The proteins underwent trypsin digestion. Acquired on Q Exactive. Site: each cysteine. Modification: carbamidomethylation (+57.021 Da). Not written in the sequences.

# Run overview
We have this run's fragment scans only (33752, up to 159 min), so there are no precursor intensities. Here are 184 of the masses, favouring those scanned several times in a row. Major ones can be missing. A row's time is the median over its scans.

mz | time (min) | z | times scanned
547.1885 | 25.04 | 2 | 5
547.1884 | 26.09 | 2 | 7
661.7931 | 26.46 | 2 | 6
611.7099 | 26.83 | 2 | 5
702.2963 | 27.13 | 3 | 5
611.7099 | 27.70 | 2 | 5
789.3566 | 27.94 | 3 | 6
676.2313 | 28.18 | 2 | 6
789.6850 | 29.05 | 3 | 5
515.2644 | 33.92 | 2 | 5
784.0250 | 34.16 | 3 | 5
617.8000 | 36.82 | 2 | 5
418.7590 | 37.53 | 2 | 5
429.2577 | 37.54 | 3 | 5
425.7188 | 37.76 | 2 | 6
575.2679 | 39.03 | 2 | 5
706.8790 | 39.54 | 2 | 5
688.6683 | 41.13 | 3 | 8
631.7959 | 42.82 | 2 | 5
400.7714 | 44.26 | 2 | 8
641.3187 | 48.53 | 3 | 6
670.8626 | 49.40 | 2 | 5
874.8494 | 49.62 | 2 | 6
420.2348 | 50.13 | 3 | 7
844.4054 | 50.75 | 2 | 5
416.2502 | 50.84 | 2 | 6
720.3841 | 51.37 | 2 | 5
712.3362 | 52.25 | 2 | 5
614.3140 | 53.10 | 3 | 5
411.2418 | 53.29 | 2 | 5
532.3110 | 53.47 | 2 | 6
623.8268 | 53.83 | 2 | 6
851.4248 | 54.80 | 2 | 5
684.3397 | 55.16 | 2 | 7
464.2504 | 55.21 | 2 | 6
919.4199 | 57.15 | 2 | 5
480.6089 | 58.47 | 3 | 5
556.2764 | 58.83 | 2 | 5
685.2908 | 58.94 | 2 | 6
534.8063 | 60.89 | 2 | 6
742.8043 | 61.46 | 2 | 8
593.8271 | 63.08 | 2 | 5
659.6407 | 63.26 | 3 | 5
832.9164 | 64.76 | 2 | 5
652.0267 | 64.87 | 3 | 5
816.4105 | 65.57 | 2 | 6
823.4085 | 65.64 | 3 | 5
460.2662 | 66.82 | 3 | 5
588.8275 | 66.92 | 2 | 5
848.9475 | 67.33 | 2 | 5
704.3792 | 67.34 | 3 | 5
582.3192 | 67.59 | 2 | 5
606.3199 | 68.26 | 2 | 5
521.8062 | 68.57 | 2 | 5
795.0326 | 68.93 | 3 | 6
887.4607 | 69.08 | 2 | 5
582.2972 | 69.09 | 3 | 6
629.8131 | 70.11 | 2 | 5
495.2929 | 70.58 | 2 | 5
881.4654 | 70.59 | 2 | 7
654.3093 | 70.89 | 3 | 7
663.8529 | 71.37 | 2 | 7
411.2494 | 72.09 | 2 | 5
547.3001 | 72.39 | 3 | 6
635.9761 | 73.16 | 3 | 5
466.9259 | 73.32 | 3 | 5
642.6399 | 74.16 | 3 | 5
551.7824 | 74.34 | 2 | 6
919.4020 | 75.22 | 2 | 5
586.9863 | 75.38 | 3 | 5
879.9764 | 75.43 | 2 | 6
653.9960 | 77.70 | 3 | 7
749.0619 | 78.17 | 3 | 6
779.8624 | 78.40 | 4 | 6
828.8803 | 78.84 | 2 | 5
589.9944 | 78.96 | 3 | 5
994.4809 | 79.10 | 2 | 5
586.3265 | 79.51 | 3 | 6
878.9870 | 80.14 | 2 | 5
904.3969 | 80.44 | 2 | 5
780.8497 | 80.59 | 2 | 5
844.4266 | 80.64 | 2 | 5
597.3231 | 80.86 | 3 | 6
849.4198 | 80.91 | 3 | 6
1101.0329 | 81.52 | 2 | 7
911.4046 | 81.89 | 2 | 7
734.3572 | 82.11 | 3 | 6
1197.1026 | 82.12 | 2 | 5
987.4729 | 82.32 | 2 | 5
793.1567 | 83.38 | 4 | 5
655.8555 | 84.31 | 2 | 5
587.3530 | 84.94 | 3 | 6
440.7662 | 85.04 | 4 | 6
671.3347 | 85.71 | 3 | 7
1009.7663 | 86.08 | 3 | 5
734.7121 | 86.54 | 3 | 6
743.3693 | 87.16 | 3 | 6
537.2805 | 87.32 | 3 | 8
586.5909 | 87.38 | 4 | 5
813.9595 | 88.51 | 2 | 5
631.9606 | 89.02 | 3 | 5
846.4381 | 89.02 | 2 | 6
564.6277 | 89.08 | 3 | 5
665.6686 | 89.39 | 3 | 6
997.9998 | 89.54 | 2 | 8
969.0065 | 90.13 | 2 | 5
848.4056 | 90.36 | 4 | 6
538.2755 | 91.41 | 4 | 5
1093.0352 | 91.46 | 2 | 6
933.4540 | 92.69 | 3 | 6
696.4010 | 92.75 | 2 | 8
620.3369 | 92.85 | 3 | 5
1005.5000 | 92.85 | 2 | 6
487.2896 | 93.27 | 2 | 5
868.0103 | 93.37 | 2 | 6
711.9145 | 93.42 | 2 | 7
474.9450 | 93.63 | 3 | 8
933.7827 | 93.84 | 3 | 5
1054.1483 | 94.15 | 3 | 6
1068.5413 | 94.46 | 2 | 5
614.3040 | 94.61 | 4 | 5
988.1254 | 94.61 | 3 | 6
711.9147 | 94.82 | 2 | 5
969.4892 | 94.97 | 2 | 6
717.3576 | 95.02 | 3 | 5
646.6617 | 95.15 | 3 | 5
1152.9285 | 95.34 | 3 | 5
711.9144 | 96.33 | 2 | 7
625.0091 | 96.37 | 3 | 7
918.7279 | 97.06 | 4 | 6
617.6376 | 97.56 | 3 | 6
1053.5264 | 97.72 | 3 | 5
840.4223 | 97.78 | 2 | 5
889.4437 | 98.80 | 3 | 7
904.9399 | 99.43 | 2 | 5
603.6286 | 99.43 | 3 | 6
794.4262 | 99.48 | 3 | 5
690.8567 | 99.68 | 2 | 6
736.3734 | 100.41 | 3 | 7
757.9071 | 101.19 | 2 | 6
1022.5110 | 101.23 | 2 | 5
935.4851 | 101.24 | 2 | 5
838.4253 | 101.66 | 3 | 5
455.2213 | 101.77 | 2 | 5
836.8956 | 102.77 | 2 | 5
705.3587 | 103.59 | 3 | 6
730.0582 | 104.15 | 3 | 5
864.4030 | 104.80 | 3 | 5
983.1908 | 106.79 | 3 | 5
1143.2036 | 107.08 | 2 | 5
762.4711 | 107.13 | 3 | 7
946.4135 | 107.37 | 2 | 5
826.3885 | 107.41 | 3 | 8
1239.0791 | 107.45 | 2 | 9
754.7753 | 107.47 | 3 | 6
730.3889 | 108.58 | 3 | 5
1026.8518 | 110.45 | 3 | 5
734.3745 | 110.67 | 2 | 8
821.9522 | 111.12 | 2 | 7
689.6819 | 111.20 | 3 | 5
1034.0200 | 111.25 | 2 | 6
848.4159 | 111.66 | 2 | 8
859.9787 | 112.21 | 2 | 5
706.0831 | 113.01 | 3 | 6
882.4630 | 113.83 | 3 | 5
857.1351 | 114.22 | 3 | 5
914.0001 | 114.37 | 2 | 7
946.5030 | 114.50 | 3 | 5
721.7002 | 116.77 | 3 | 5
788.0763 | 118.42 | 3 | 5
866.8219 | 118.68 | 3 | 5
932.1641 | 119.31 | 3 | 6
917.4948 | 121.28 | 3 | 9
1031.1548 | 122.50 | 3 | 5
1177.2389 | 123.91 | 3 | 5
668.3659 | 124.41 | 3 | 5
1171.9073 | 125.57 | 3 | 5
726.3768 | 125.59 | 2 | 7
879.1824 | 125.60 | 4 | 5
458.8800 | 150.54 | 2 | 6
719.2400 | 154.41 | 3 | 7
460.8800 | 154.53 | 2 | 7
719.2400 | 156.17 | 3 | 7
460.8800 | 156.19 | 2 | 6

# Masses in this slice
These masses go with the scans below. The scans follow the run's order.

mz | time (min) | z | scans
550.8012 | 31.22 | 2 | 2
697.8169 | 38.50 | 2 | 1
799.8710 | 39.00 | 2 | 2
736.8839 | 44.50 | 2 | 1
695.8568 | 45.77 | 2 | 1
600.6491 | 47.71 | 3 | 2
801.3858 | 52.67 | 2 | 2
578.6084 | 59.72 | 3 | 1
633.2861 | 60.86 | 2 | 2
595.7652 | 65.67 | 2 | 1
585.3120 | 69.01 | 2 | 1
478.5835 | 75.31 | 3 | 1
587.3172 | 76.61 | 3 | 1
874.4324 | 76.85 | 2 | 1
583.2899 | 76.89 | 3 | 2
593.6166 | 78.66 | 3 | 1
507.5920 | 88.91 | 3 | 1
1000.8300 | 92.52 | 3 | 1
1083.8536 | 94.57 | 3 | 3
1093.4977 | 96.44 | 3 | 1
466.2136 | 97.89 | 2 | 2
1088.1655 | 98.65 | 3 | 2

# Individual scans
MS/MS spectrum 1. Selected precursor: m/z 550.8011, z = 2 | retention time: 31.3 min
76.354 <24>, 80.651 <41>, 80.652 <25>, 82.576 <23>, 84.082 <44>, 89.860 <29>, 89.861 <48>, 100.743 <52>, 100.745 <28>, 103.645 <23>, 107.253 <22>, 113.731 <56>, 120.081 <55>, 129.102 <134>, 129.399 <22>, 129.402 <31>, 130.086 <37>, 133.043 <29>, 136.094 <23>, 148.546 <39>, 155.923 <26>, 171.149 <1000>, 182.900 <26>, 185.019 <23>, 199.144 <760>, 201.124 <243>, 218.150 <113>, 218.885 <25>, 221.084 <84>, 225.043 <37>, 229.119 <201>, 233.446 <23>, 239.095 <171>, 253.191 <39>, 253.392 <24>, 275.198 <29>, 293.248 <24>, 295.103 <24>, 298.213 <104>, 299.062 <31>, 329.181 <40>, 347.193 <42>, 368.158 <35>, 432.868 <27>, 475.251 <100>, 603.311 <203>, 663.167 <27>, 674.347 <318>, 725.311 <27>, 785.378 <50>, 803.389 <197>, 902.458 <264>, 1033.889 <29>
Best candidate: VVVEAGAGAEAK (0.99)
Ion assignments:
K-NH3 immonium: 84.08
y1-H2O: 129.10
y1-NH3: 130.09
a2: 171.15
b2: 199.14
y2-NH3: 201.12
y2: 218.15
int(VE): 229.12
b3: 298.21
y3-H2O: 329.18
y3: 347.19
y5: 475.25
y7: 603.31
y8: 674.35
y9-H2O: 785.38
y9: 803.39
y10: 902.46

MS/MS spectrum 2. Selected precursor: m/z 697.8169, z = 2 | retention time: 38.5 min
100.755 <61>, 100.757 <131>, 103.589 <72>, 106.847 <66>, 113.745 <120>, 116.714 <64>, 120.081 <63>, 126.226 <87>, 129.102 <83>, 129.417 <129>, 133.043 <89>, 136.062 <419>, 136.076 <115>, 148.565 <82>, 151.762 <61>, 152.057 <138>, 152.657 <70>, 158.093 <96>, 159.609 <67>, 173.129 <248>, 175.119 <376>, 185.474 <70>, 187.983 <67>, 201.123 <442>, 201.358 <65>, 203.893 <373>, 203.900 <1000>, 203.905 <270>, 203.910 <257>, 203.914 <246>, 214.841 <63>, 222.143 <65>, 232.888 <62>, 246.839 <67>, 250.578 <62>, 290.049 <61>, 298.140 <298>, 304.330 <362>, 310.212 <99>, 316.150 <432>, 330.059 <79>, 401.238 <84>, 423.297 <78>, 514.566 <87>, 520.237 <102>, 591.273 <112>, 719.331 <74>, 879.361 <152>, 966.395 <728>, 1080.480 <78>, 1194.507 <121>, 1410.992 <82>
Best candidate: LSDLSCQATEDR (0.99)
Ion assignments:
C(cam) immonium: 133.04
y1-NH3: 158.09
a2: 173.13
y1: 175.12
b2: 201.12
b3-H2O: 298.14
b3: 316.15
y4: 520.24
y5: 591.27
y6: 719.33
y7: 879.36
y8: 966.40
y10: 1194.51

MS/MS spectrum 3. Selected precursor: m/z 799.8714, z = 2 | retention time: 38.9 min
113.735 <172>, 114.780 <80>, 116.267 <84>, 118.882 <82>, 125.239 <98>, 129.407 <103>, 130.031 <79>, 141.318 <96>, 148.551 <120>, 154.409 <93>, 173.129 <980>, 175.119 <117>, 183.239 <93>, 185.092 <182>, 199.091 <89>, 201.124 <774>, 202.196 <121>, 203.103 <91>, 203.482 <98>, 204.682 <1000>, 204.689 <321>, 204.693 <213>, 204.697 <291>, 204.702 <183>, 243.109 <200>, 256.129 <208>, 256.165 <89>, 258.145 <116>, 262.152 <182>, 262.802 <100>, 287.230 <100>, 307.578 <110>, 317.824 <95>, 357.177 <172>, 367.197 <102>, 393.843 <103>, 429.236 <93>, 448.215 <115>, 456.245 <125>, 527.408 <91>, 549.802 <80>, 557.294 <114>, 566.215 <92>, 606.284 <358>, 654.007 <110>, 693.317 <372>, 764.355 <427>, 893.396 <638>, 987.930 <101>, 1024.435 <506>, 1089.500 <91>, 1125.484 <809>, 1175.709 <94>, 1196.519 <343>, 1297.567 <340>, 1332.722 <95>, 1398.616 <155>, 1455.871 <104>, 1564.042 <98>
Best candidate: TVTTATMEASSAGESR (0.99)
Ion assignments:
a2: 173.13
y1: 175.12
int(TT-H2O): 185.09
b2: 201.12
int(TT): 203.10
y2: 262.15
y4: 448.22
b5-H2O: 456.25
b6-H2O: 557.29
y6: 606.28
y7: 693.32
y8: 764.36
y9: 893.40
y10: 1024.44
y11: 1125.48
y12: 1196.52
y13: 1297.57
y14: 1398.62

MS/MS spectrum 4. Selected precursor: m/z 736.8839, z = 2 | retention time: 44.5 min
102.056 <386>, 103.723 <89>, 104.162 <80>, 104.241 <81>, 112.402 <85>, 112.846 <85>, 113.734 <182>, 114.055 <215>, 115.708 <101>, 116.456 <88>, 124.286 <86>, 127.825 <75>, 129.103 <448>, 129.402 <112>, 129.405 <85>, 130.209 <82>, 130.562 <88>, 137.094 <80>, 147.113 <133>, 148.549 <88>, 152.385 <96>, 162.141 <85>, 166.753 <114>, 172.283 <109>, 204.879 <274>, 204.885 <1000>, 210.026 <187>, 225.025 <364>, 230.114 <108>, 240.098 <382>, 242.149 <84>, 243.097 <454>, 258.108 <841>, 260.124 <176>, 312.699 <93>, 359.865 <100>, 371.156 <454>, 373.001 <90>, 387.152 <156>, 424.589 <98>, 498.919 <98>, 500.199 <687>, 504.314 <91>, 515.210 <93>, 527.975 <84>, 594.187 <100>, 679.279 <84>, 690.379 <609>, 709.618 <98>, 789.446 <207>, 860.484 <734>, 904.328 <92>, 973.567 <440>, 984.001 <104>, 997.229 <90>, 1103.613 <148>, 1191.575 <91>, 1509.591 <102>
Best candidate: [Acetyl]-AEQEIAVGETQKK (0.99)
Ion assignments:
E immonium: 102.06
b1: 114.06
y1-H2O: 129.10
y1: 147.11
b2: 243.10
b3: 371.16
int(EQE): 387.15
b4: 500.20
y4: 504.31
y6: 690.38
y7: 789.45
y8: 860.48
y9: 973.57

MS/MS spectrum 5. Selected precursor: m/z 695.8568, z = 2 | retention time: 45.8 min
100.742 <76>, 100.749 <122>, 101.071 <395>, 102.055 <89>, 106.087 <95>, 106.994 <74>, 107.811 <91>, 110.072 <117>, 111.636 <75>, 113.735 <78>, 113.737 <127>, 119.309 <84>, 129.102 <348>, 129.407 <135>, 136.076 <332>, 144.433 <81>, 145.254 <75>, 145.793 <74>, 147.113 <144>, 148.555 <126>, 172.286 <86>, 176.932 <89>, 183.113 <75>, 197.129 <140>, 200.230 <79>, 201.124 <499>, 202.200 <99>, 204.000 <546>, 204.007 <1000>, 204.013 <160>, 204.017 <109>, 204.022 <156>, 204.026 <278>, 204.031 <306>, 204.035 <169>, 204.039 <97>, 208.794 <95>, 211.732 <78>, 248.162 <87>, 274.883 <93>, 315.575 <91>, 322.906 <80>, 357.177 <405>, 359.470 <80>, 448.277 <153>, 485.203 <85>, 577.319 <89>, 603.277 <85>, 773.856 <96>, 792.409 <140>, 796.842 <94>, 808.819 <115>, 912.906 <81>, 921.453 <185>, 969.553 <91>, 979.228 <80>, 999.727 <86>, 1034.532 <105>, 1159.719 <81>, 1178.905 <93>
Best candidate: LDQIESQETSLK (0.95)
Ion assignments:
Q immonium: 101.07
E immonium: 102.06
y1-H2O: 129.10
y1: 147.11
a2: 201.12
b3: 357.18
y4: 448.28
y5: 577.32
y7: 792.41
y8: 921.45
y9: 1034.53

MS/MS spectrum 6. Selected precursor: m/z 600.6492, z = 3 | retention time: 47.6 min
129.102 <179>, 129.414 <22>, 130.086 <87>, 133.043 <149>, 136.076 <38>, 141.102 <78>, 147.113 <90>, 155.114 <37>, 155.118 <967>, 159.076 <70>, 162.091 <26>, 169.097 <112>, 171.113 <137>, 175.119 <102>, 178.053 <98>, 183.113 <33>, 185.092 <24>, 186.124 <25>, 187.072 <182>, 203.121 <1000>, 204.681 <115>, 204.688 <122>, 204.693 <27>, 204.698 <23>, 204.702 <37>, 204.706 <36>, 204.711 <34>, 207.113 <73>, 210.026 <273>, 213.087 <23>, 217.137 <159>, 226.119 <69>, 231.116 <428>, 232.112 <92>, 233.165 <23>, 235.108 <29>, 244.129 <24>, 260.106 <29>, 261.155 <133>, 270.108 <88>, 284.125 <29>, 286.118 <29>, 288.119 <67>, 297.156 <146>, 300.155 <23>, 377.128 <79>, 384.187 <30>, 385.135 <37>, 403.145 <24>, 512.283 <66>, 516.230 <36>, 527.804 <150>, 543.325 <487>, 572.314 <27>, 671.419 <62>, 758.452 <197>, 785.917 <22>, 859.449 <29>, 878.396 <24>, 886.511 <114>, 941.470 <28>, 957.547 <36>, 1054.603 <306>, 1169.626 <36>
Best candidate: VMLGETDPAQSKPGTIR (0.99)
Ion assignments:
y1: 175.12
y3-H2O^2: 186.12
a2: 203.12
b2: 231.12
int(GET-H2O): 270.11
int(DPA): 284.13
int(GET): 288.12
int(PAQ): 297.16
int(LGE): 300.16
int(PAQS): 384.19
int(GETD): 403.15
int(PAQSK): 512.28
y10^2: 527.80
y5: 543.33
y6: 671.42
y7: 758.45
y8: 886.51
y9: 957.55
y10: 1054.60
y11: 1169.63

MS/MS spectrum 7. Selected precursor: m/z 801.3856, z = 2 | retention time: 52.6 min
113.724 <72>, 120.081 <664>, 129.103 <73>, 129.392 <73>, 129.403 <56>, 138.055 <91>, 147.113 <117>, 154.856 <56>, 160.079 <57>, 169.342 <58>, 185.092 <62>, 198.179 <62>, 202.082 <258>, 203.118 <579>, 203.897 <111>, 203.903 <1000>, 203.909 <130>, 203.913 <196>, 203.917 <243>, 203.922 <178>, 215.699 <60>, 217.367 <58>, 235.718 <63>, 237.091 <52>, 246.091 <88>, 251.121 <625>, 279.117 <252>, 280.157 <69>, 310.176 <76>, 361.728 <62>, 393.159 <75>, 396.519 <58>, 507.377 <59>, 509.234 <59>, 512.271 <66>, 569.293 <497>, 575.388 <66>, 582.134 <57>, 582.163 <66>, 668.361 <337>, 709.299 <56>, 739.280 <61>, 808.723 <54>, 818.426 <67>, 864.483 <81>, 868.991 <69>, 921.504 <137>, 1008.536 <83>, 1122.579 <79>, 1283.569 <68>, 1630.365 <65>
Best candidate: FMNSNSGPVVGTTYK (0.99)
Ion assignments:
F immonium: 120.08
y1-H2O: 129.10
y1: 147.11
int(NS): 202.08
int(MN): 246.09
a2: 251.12
b2: 279.12
y2: 310.18
b3: 393.16
y4: 512.27
y5: 569.29
y6: 668.36
y8: 864.48
y9: 921.50
y10: 1008.54
y11: 1122.58

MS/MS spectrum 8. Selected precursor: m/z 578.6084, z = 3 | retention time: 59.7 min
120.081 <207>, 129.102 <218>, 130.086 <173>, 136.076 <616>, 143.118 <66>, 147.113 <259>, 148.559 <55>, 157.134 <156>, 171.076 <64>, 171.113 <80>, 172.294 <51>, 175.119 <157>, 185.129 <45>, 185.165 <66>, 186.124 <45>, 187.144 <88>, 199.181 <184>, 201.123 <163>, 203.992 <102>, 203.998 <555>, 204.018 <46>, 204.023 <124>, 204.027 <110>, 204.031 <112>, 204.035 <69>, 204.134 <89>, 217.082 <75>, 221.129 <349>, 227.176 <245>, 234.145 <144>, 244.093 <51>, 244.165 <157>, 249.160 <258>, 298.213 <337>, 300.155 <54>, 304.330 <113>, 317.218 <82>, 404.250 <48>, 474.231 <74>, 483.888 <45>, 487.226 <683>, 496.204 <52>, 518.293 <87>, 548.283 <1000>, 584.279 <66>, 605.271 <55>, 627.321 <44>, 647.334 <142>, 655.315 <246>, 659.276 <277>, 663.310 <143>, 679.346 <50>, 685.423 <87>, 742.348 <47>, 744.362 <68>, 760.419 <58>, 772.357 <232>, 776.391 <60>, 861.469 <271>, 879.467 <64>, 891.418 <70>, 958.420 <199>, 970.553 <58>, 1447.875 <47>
Best candidate: RSQDPASTDLDPFER (0.99)
Ion assignments:
F immonium: 120.08
y1: 175.12
b4: 487.23
y4: 548.28
b5: 584.28
a6: 627.32
b6: 655.32
y5: 663.31
b7: 742.35
y6: 776.39
y7: 891.42
b9: 958.42

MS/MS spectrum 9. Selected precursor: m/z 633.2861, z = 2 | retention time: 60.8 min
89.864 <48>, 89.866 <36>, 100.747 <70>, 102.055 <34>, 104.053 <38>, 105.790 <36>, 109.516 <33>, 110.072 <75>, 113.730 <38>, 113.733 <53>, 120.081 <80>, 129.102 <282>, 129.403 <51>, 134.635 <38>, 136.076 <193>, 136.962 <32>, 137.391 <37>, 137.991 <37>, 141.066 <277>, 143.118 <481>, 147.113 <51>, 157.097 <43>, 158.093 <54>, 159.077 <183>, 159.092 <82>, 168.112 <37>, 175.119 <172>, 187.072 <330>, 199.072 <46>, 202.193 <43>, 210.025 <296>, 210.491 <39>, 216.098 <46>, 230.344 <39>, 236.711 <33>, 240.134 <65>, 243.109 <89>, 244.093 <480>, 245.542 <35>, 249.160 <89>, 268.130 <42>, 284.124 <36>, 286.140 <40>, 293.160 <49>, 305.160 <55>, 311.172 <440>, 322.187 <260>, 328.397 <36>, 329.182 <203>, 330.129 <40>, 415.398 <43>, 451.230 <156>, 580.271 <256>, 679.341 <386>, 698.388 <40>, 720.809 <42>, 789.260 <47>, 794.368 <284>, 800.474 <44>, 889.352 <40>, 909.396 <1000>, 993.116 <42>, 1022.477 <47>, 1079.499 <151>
Best candidate: ADGIN[Deamidated]DVEEFR (0.99)
Ion assignments:
E immonium: 102.06
F immonium: 120.08
y1-NH3: 158.09
a2: 159.08
y1: 175.12
b2: 187.07
a3: 216.10
b3: 244.09
int(DGI): 286.14
y2-NH3: 305.16
y2: 322.19
int(N[Deamidated]DV): 330.13
y3: 451.23
y4: 580.27
y5: 679.34
y6: 794.37
y7: 909.40
y8: 1022.48
y9: 1079.50

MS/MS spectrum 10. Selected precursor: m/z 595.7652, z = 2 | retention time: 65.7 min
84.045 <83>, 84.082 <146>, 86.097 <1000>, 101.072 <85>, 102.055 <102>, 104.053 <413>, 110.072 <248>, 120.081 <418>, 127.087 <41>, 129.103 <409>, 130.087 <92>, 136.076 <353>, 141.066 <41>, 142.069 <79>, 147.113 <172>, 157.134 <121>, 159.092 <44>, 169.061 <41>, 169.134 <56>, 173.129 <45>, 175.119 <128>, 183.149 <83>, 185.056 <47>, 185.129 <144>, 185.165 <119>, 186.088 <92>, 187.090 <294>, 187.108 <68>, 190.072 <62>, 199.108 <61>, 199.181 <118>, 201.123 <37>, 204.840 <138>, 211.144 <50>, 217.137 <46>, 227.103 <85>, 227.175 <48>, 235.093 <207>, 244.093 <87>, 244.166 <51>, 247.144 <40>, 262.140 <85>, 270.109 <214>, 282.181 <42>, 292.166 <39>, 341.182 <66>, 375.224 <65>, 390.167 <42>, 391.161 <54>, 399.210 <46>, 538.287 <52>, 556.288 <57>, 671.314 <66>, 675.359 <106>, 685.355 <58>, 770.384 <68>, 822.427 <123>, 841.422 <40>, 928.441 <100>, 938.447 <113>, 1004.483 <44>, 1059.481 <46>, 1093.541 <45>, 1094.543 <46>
Best candidate: MMDQFYLDK (0.99)
Ion assignments:
Q-NH3 immonium: 84.05
K-NH3 immonium: 84.08
L/I immonium: 86.10
Q immonium: 101.07
M immonium: 104.05
F immonium: 120.08
y1-H2O: 129.10
y1-NH3: 130.09
Y immonium: 136.08
y1: 147.11
a2: 235.09
int(DQ): 244.09
y2: 262.14
y3: 375.22
int(DQF): 391.16
y4: 538.29
y5: 685.36
y7: 928.44
y8: 1059.48

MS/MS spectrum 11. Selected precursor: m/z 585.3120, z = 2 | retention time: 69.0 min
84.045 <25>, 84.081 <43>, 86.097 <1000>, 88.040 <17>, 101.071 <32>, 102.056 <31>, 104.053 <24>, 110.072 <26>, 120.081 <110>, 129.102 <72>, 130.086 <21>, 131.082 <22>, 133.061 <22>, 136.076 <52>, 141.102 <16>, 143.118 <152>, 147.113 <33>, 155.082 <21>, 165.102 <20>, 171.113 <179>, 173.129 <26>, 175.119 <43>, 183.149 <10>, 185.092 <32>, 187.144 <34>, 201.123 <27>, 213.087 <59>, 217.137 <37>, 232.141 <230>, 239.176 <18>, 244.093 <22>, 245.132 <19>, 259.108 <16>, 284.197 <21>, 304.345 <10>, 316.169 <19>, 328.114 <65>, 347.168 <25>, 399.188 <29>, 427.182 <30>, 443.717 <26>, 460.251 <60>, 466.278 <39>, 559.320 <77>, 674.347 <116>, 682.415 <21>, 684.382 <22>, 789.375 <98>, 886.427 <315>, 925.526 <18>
Best candidate: GIIPDDVIDGR (0.99)
Ion assignments:
L/I immonium: 86.10
D immonium: 88.04
a2: 143.12
b2: 171.11
y1: 175.12
int(PD-CO): 185.09
int(PD): 213.09
y2: 232.14
b3: 284.20
int(PDD): 328.11
y3: 347.17
int(PDDV): 427.18
y8^2: 443.72
y4: 460.25
y5: 559.32
y6: 674.35
y7: 789.38
y8: 886.43

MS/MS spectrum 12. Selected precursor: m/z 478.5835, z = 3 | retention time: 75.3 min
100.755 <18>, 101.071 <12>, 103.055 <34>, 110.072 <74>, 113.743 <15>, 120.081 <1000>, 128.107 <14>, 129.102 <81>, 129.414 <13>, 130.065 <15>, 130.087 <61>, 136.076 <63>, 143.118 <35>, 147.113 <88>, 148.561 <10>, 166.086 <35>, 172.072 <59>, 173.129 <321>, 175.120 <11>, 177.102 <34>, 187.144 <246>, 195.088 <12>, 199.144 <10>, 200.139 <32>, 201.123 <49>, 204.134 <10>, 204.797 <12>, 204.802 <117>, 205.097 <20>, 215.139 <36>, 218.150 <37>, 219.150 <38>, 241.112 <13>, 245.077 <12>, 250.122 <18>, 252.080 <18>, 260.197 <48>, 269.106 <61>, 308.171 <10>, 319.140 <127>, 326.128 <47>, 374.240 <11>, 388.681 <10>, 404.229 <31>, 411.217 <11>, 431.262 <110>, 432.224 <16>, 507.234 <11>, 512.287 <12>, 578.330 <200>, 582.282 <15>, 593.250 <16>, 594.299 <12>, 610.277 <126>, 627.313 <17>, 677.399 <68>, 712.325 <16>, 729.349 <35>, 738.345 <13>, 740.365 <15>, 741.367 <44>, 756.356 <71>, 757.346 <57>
Best candidate: MHGINGFVFGNLK (0.99)
Ion assignments:
H immonium: 110.07
F immonium: 120.08
y1-H2O: 129.10
y1-NH3: 130.09
y1: 147.11
int(NG): 172.07
int(GF-CO): 177.10
int(HG): 195.09
int(GF): 205.10
a2: 241.11
y2: 260.20
b2: 269.11
int(HGI): 308.17
int(NGF): 319.14
b3: 326.13
y3: 374.24
y4: 431.26
int(INGF): 432.22
y5: 578.33
a6: 582.28
b6-NH3: 593.25
b6: 610.28
y6: 677.40
a7: 729.35
b7: 757.35

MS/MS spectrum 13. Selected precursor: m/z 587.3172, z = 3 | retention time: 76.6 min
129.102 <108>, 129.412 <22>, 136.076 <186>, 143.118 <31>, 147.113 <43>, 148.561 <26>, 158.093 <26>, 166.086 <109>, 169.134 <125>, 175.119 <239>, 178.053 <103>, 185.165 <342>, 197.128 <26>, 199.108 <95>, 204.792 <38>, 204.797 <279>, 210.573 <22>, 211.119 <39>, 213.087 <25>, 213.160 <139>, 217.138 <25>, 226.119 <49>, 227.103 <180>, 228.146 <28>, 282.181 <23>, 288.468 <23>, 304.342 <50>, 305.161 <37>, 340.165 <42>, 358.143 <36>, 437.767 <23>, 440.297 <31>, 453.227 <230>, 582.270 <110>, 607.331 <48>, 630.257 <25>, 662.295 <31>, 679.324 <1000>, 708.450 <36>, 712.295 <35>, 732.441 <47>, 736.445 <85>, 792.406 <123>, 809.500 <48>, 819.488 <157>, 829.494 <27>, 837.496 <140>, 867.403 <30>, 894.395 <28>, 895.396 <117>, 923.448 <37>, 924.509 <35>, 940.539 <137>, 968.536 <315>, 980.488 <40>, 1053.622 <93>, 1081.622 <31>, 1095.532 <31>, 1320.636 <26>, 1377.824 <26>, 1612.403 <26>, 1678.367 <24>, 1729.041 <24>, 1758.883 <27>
Best candidate: VLARPQATMLPEMFR (0.99)
Ion assignments:
y1-NH3: 158.09
y1: 175.12
a2: 185.17
int(PE-CO): 199.11
b2: 213.16
int(PQ): 226.12
int(PE): 227.10
int(AR): 228.15
y2-NH3: 305.16
y5^2: 340.17
int(PEM): 358.14
b4: 440.30
y3: 453.23
y4: 582.27
y5-NH3: 662.30
y5: 679.32
a7: 708.45
b7: 736.45
y6: 792.41
a8: 809.50
b8-H2O: 819.49
b8: 837.50
y7: 923.45
a9: 940.54
b9: 968.54
a10: 1053.62
b10: 1081.62
y9: 1095.53
y11: 1320.64

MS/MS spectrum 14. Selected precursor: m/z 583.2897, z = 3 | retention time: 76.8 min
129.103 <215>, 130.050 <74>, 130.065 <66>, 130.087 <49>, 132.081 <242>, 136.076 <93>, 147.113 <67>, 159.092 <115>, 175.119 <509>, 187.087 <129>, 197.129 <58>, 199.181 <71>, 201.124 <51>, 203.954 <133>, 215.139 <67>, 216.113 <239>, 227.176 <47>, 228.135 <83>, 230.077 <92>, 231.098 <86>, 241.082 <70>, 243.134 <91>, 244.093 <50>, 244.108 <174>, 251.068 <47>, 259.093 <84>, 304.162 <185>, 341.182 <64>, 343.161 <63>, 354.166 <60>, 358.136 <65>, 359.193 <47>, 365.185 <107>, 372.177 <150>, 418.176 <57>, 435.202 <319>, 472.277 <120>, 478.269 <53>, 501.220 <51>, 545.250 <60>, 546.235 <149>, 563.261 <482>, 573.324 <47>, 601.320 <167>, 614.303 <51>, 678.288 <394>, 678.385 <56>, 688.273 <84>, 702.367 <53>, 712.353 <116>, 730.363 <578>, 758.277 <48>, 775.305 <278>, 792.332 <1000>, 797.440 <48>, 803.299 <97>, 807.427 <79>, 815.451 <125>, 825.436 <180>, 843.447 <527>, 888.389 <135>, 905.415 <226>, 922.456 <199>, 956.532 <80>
Best candidate: KTELEELLNDQMER (0.99)
Ion assignments:
y1: 175.12
int(LL-CO): 199.18
int(EL-CO): 215.14
int(LL): 227.18
int(LN): 228.14
int(ND): 230.08
int(TE): 231.10
int(EE-H2O): 241.08
int(EL): 243.13
int(DQ): 244.09
int(EE): 259.09
y2: 304.16
b3-H2O: 341.18
int(LND): 343.16
int(ELE-H2O): 354.17
int(NDQ): 358.14
b3: 359.19
int(ELE): 372.18
y3-NH3: 418.18
y3: 435.20
b4: 472.28
int(ELEE): 501.22
y4-H2O: 545.25
y4-NH3: 546.24
y4: 563.26
a5: 573.32
b5: 601.32
y5: 678.29
a6: 702.37
b6-H2O: 712.35
b6: 730.36
y6-NH3: 775.31
y6: 792.33
a7: 815.45
b7-H2O: 825.44
b7: 843.45
y7-NH3: 888.39
y7: 905.42
b8: 956.53

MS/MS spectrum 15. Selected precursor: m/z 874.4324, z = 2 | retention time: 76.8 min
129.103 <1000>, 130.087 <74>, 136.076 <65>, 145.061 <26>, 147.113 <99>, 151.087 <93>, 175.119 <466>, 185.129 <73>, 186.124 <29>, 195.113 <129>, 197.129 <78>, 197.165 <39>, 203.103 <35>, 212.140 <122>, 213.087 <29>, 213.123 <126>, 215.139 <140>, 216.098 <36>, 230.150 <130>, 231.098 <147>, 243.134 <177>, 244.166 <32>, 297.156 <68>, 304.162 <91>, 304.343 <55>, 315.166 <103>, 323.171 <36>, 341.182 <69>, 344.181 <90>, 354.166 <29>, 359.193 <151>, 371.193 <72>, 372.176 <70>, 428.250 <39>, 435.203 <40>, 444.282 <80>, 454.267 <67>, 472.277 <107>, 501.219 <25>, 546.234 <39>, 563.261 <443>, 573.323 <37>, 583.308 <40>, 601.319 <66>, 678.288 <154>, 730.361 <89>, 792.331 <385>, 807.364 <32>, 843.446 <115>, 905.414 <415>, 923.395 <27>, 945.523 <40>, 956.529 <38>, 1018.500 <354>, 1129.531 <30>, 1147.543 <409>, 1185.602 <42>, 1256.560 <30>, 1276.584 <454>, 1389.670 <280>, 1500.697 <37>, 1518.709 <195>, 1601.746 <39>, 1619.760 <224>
Same neutral mass as scan 14, in a different charge state and at about the same time. Shared peaks include that scan's b8, y1, y2, y3, y4, y5, y6 and y7.
Best candidate: KTELEELLNDQMER (0.99)
Ion assignments:
y1: 175.12
int(TE-CO): 203.10
b2-H2O: 212.14
int(TE-H2O): 213.09
b2-NH3: 213.12
int(EL-CO): 215.14
b2: 230.15
int(TE): 231.10
int(EL): 243.13
y2: 304.16
b3-H2O: 341.18
int(TEL): 344.18
int(ELE-H2O): 354.17
b3: 359.19
int(ELE): 372.18
y3: 435.20
a4: 444.28
b4-H2O: 454.27
b4: 472.28
int(ELEE): 501.22
y4-NH3: 546.23
y4: 563.26
a5: 573.32
b5-H2O: 583.31
b5: 601.32
y5: 678.29
b6: 730.36
y6: 792.33
b7: 843.45
y7: 905.41
b8: 956.53
y8: 1018.50
y9-H2O: 1129.53
y9: 1147.54
b10: 1185.60
y10: 1276.58
y11: 1389.67
y12-H2O: 1500.70
y12: 1518.71
y13-H2O: 1601.75
y13: 1619.76

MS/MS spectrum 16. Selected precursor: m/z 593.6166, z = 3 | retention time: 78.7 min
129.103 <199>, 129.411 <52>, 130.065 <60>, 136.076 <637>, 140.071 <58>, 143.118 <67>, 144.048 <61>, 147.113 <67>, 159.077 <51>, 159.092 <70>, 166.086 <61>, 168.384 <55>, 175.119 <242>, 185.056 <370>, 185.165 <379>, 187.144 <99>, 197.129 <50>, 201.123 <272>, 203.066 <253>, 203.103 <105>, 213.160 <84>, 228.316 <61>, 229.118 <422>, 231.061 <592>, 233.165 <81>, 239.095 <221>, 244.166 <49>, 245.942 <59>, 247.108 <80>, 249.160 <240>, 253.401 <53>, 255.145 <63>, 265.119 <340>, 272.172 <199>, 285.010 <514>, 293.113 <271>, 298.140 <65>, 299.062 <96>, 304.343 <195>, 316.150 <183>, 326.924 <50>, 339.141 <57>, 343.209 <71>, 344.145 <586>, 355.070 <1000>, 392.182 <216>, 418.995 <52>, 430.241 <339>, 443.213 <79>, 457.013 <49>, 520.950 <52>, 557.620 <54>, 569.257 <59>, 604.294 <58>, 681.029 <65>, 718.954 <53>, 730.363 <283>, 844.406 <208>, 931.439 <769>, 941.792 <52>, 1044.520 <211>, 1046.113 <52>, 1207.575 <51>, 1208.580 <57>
Best candidate: DDLVEYISNHYSAPR (0.99)
Ion assignments:
Y immonium: 136.08
int(SA): 159.08
y1: 175.12
int(LV-CO): 185.17
int(IS): 201.12
a2: 203.07
int(LV): 213.16
int(DL): 229.12
b2: 231.06
y2-NH3: 255.15
int(EY-CO): 265.12
y2: 272.17
int(EY): 293.11
a3: 316.15
int(SNH): 339.14
y3: 343.21
b3: 344.15
int(VEY): 392.18
y4: 430.24
b4: 443.21
y10^2: 604.29
y6: 730.36
y7: 844.41
y8: 931.44
y9: 1044.52
y10: 1207.58
y10 M+1: 1208.58

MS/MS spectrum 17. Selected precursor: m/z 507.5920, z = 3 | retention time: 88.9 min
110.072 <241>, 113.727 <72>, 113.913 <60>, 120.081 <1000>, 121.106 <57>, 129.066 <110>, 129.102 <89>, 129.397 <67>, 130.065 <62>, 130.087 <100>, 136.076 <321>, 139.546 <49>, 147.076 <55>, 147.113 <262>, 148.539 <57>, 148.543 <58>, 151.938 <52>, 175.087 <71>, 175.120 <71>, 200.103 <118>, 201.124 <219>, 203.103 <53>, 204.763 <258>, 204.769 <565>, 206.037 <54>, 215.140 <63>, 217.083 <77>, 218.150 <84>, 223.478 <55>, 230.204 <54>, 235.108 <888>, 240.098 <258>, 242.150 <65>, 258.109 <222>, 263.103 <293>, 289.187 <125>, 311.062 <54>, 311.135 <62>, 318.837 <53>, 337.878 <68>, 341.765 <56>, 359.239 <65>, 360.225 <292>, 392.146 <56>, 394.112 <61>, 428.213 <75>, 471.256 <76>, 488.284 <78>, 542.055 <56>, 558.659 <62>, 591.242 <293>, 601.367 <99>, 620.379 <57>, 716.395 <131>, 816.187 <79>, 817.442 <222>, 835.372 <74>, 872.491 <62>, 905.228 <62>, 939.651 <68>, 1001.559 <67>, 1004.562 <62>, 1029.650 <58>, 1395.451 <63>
Best candidate: unknown

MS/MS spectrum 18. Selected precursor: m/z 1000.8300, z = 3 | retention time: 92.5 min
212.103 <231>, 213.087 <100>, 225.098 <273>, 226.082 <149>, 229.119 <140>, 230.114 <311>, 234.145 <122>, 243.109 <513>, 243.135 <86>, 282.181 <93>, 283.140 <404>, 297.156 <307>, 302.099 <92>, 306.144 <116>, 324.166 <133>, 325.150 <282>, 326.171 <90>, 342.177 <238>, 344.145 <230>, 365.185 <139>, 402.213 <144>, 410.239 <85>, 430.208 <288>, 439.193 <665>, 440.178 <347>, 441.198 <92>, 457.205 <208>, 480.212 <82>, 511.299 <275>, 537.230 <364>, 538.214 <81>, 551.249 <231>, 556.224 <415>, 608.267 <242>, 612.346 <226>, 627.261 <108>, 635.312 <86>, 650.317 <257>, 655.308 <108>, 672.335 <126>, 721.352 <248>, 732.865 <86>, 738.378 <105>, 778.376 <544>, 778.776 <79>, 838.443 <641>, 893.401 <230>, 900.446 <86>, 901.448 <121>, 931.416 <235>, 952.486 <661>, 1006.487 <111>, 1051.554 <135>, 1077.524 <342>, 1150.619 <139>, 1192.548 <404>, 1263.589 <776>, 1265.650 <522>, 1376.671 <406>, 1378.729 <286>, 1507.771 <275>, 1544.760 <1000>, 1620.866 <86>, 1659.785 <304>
Best candidate: QTLDDAYAAPAN[Deamidated]FLEIDVVNPETHGLGK picked at isotope +1 (0.70) / QTLDDAYAAPANFLEIDVVNPETHGLGK picked at isotope +2 (0.20)
Either deamidation, or the instrument picked a heavier isotope.
Ion assignments (first sequence):
b2-H2O: 212.10
b2-NH3: 213.09
b2: 230.11
int(DDA): 302.10
int(AYA): 306.14
b3-NH3: 326.17
int(LDD): 344.15
int(VVNP): 410.24
b4-NH3: 441.20
y5: 511.30
b5-NH3: 556.22
y6: 612.35
b6-NH3: 627.26
int(PETHGL): 635.31
y8: 838.44
b9-H2O: 931.42
y9: 952.49
y10: 1051.55
y11: 1150.62
y12: 1265.65
y26-H2O^2: 1376.67
y13: 1378.73
y14: 1507.77
y15: 1620.87

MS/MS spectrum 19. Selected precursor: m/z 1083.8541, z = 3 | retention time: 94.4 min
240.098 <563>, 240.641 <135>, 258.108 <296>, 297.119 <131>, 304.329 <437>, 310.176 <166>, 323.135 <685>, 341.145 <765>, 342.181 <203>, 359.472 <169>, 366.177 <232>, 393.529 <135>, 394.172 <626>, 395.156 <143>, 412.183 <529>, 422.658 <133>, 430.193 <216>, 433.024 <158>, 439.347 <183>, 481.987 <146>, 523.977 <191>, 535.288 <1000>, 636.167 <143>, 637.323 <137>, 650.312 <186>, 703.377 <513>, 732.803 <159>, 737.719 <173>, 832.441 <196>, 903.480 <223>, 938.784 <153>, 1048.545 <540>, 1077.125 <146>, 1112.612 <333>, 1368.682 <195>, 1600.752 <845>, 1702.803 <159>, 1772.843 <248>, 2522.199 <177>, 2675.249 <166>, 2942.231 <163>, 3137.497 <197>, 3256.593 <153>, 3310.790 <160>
Best candidate: EQTAESPPFFLMVATPACHSPFTPAPQYK (0.90)
Ion assignments:
b2-H2O: 240.10
b2: 258.11
y2: 310.18
b3-H2O: 341.15
int(PPF): 342.18
b4-H2O: 412.18
b4: 430.19
y4: 535.29
y6: 703.38
y9: 1048.55
y14: 1600.75
y16: 1772.84

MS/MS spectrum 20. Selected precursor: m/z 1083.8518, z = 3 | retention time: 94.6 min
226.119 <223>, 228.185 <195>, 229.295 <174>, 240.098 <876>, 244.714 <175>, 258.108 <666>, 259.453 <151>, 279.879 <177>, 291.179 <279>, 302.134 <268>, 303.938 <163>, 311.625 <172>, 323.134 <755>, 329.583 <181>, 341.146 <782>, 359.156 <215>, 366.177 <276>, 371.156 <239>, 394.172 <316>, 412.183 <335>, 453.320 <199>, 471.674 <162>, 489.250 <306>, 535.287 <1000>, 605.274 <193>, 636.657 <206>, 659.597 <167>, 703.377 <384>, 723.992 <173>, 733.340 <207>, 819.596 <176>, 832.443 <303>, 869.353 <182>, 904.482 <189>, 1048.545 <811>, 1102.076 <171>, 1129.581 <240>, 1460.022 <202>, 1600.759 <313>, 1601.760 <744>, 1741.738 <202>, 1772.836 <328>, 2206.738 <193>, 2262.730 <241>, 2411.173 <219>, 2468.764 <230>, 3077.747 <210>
Same precursor as scan 19 and at about the same time. Recurring here: scan 19's b2, y4, y6, y9, y14 and y16.
Best candidate: EQTAESPPFFLMVATPACHSPFTPAPQYK (0.90)
Ion assignments:
b2-H2O: 240.10
b2: 258.11
int(TAE): 302.13
b3-H2O: 341.15
b3: 359.16
b4-H2O: 412.18
int(PPFF): 489.25
y4: 535.29
y6: 703.38
y9: 1048.55
y14: 1600.76
y16: 1772.84

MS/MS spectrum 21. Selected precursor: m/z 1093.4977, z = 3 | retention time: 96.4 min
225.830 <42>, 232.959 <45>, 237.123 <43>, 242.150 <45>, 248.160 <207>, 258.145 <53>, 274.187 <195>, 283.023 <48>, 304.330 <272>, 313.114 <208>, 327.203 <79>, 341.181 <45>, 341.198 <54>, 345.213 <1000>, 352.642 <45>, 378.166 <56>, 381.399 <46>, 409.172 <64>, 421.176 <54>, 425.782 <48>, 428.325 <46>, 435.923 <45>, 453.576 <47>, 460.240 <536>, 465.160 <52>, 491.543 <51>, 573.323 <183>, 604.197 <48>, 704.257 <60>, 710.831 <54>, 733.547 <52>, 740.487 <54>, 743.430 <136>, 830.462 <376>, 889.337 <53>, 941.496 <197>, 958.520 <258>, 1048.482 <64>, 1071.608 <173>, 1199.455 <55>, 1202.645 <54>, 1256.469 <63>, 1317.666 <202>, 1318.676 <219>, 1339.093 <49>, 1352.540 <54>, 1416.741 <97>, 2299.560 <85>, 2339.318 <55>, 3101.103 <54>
Best candidate: VSSM[Oxidation]EGNEGYDALNDTYVDMIQSGIIDPTK (0.90)
Ion assignments:
int(IQ): 242.15
y2: 248.16
int(SGI): 258.15
y3-H2O: 327.20
y3: 345.21
int(YVD): 378.17
b4: 421.18
y4: 460.24
int(EGYD): 465.16
y5: 573.32
b7-NH3: 704.26
y7: 743.43
y8: 830.46
b9-H2O: 889.34
y9-NH3: 941.50
y9: 958.52
y10: 1071.61
y11: 1202.65
b12: 1256.47
y12: 1317.67
y12 M+1: 1318.68
b13-NH3: 1352.54
y13: 1416.74

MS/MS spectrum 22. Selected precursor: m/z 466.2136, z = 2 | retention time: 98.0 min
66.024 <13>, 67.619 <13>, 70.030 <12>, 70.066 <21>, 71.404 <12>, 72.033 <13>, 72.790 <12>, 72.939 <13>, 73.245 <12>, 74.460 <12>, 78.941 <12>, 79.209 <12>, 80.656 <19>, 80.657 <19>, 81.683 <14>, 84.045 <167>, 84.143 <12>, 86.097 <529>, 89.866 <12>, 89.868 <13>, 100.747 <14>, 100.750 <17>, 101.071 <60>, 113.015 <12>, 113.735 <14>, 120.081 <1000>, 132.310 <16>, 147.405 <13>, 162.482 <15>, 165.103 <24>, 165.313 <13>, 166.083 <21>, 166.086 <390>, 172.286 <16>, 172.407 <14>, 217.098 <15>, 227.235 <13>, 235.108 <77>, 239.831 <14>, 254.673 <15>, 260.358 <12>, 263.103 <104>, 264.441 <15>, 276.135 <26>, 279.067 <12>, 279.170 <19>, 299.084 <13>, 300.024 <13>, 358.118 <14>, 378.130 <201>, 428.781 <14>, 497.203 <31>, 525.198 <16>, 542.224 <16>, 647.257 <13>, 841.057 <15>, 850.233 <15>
Best candidate: unknown

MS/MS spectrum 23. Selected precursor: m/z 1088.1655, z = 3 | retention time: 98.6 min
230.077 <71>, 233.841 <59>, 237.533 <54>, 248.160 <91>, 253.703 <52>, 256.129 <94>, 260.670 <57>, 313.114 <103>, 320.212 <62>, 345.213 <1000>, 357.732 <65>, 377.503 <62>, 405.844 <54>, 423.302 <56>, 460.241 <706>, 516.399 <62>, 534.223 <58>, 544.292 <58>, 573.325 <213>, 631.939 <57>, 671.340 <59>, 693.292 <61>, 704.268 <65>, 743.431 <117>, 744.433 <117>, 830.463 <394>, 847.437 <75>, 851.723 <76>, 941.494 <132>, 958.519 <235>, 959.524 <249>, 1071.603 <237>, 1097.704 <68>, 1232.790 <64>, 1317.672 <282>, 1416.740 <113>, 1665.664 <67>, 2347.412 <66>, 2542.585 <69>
Relative to scan 21, this peptide measures about 16.00 Da lighter. Shared peaks include scan 21's y4, y5, y7, y8, y9, y10, y12 and y13.
Best candidate: VSSMEGNEGYDALNDTYVDMIQSGIIDPTK (0.90)
Ion assignments:
int(ND): 230.08
y2: 248.16
b3-H2O: 256.13
y3: 345.21
y4: 460.24
b5: 534.22
y5: 573.33
y7: 743.43
y8: 830.46
y9-NH3: 941.49
y9: 958.52
y9 M+1: 959.52
y10: 1071.60
y12: 1317.67
y13: 1416.74
b16-H2O: 1665.66

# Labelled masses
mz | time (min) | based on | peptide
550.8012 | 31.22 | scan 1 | VVVEAGAGAEAK
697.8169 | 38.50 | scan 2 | LSDLSCQATEDR
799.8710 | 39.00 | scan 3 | TVTTATMEASSAGESR
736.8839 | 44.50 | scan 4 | [Acetyl]-AEQEIAVGETQKK
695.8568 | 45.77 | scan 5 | LDQIESQETSLK
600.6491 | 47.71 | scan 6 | VMLGETDPAQSKPGTIR
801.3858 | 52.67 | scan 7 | FMNSNSGPVVGTTYK
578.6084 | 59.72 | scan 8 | RSQDPASTDLDPFER
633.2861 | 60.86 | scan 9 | ADGIN[Deamidated]DVEEFR
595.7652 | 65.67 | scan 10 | MMDQFYLDK
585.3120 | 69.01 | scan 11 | GIIPDDVIDGR
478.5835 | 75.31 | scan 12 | MHGINGFVFGNLK
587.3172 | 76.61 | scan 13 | VLARPQATMLPEMFR
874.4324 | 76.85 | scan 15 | KTELEELLNDQMER
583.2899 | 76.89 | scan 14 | KTELEELLNDQMER
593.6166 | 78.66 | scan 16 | DDLVEYISNHYSAPR
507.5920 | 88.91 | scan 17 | unlabelled
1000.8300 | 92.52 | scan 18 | QTLDDAYAAPAN[Deamidated]FLEIDVVNPETHGLGK picked at isotope +1 (uncertain)
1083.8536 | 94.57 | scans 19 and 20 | EQTAESPPFFLMVATPACHSPFTPAPQYK
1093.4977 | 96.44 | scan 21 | VSSM[Oxidation]EGNEGYDALNDTYVDMIQSGIIDPTK
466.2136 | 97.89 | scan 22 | unlabelled
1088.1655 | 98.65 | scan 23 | VSSMEGNEGYDALNDTYVDMIQSGIIDPTK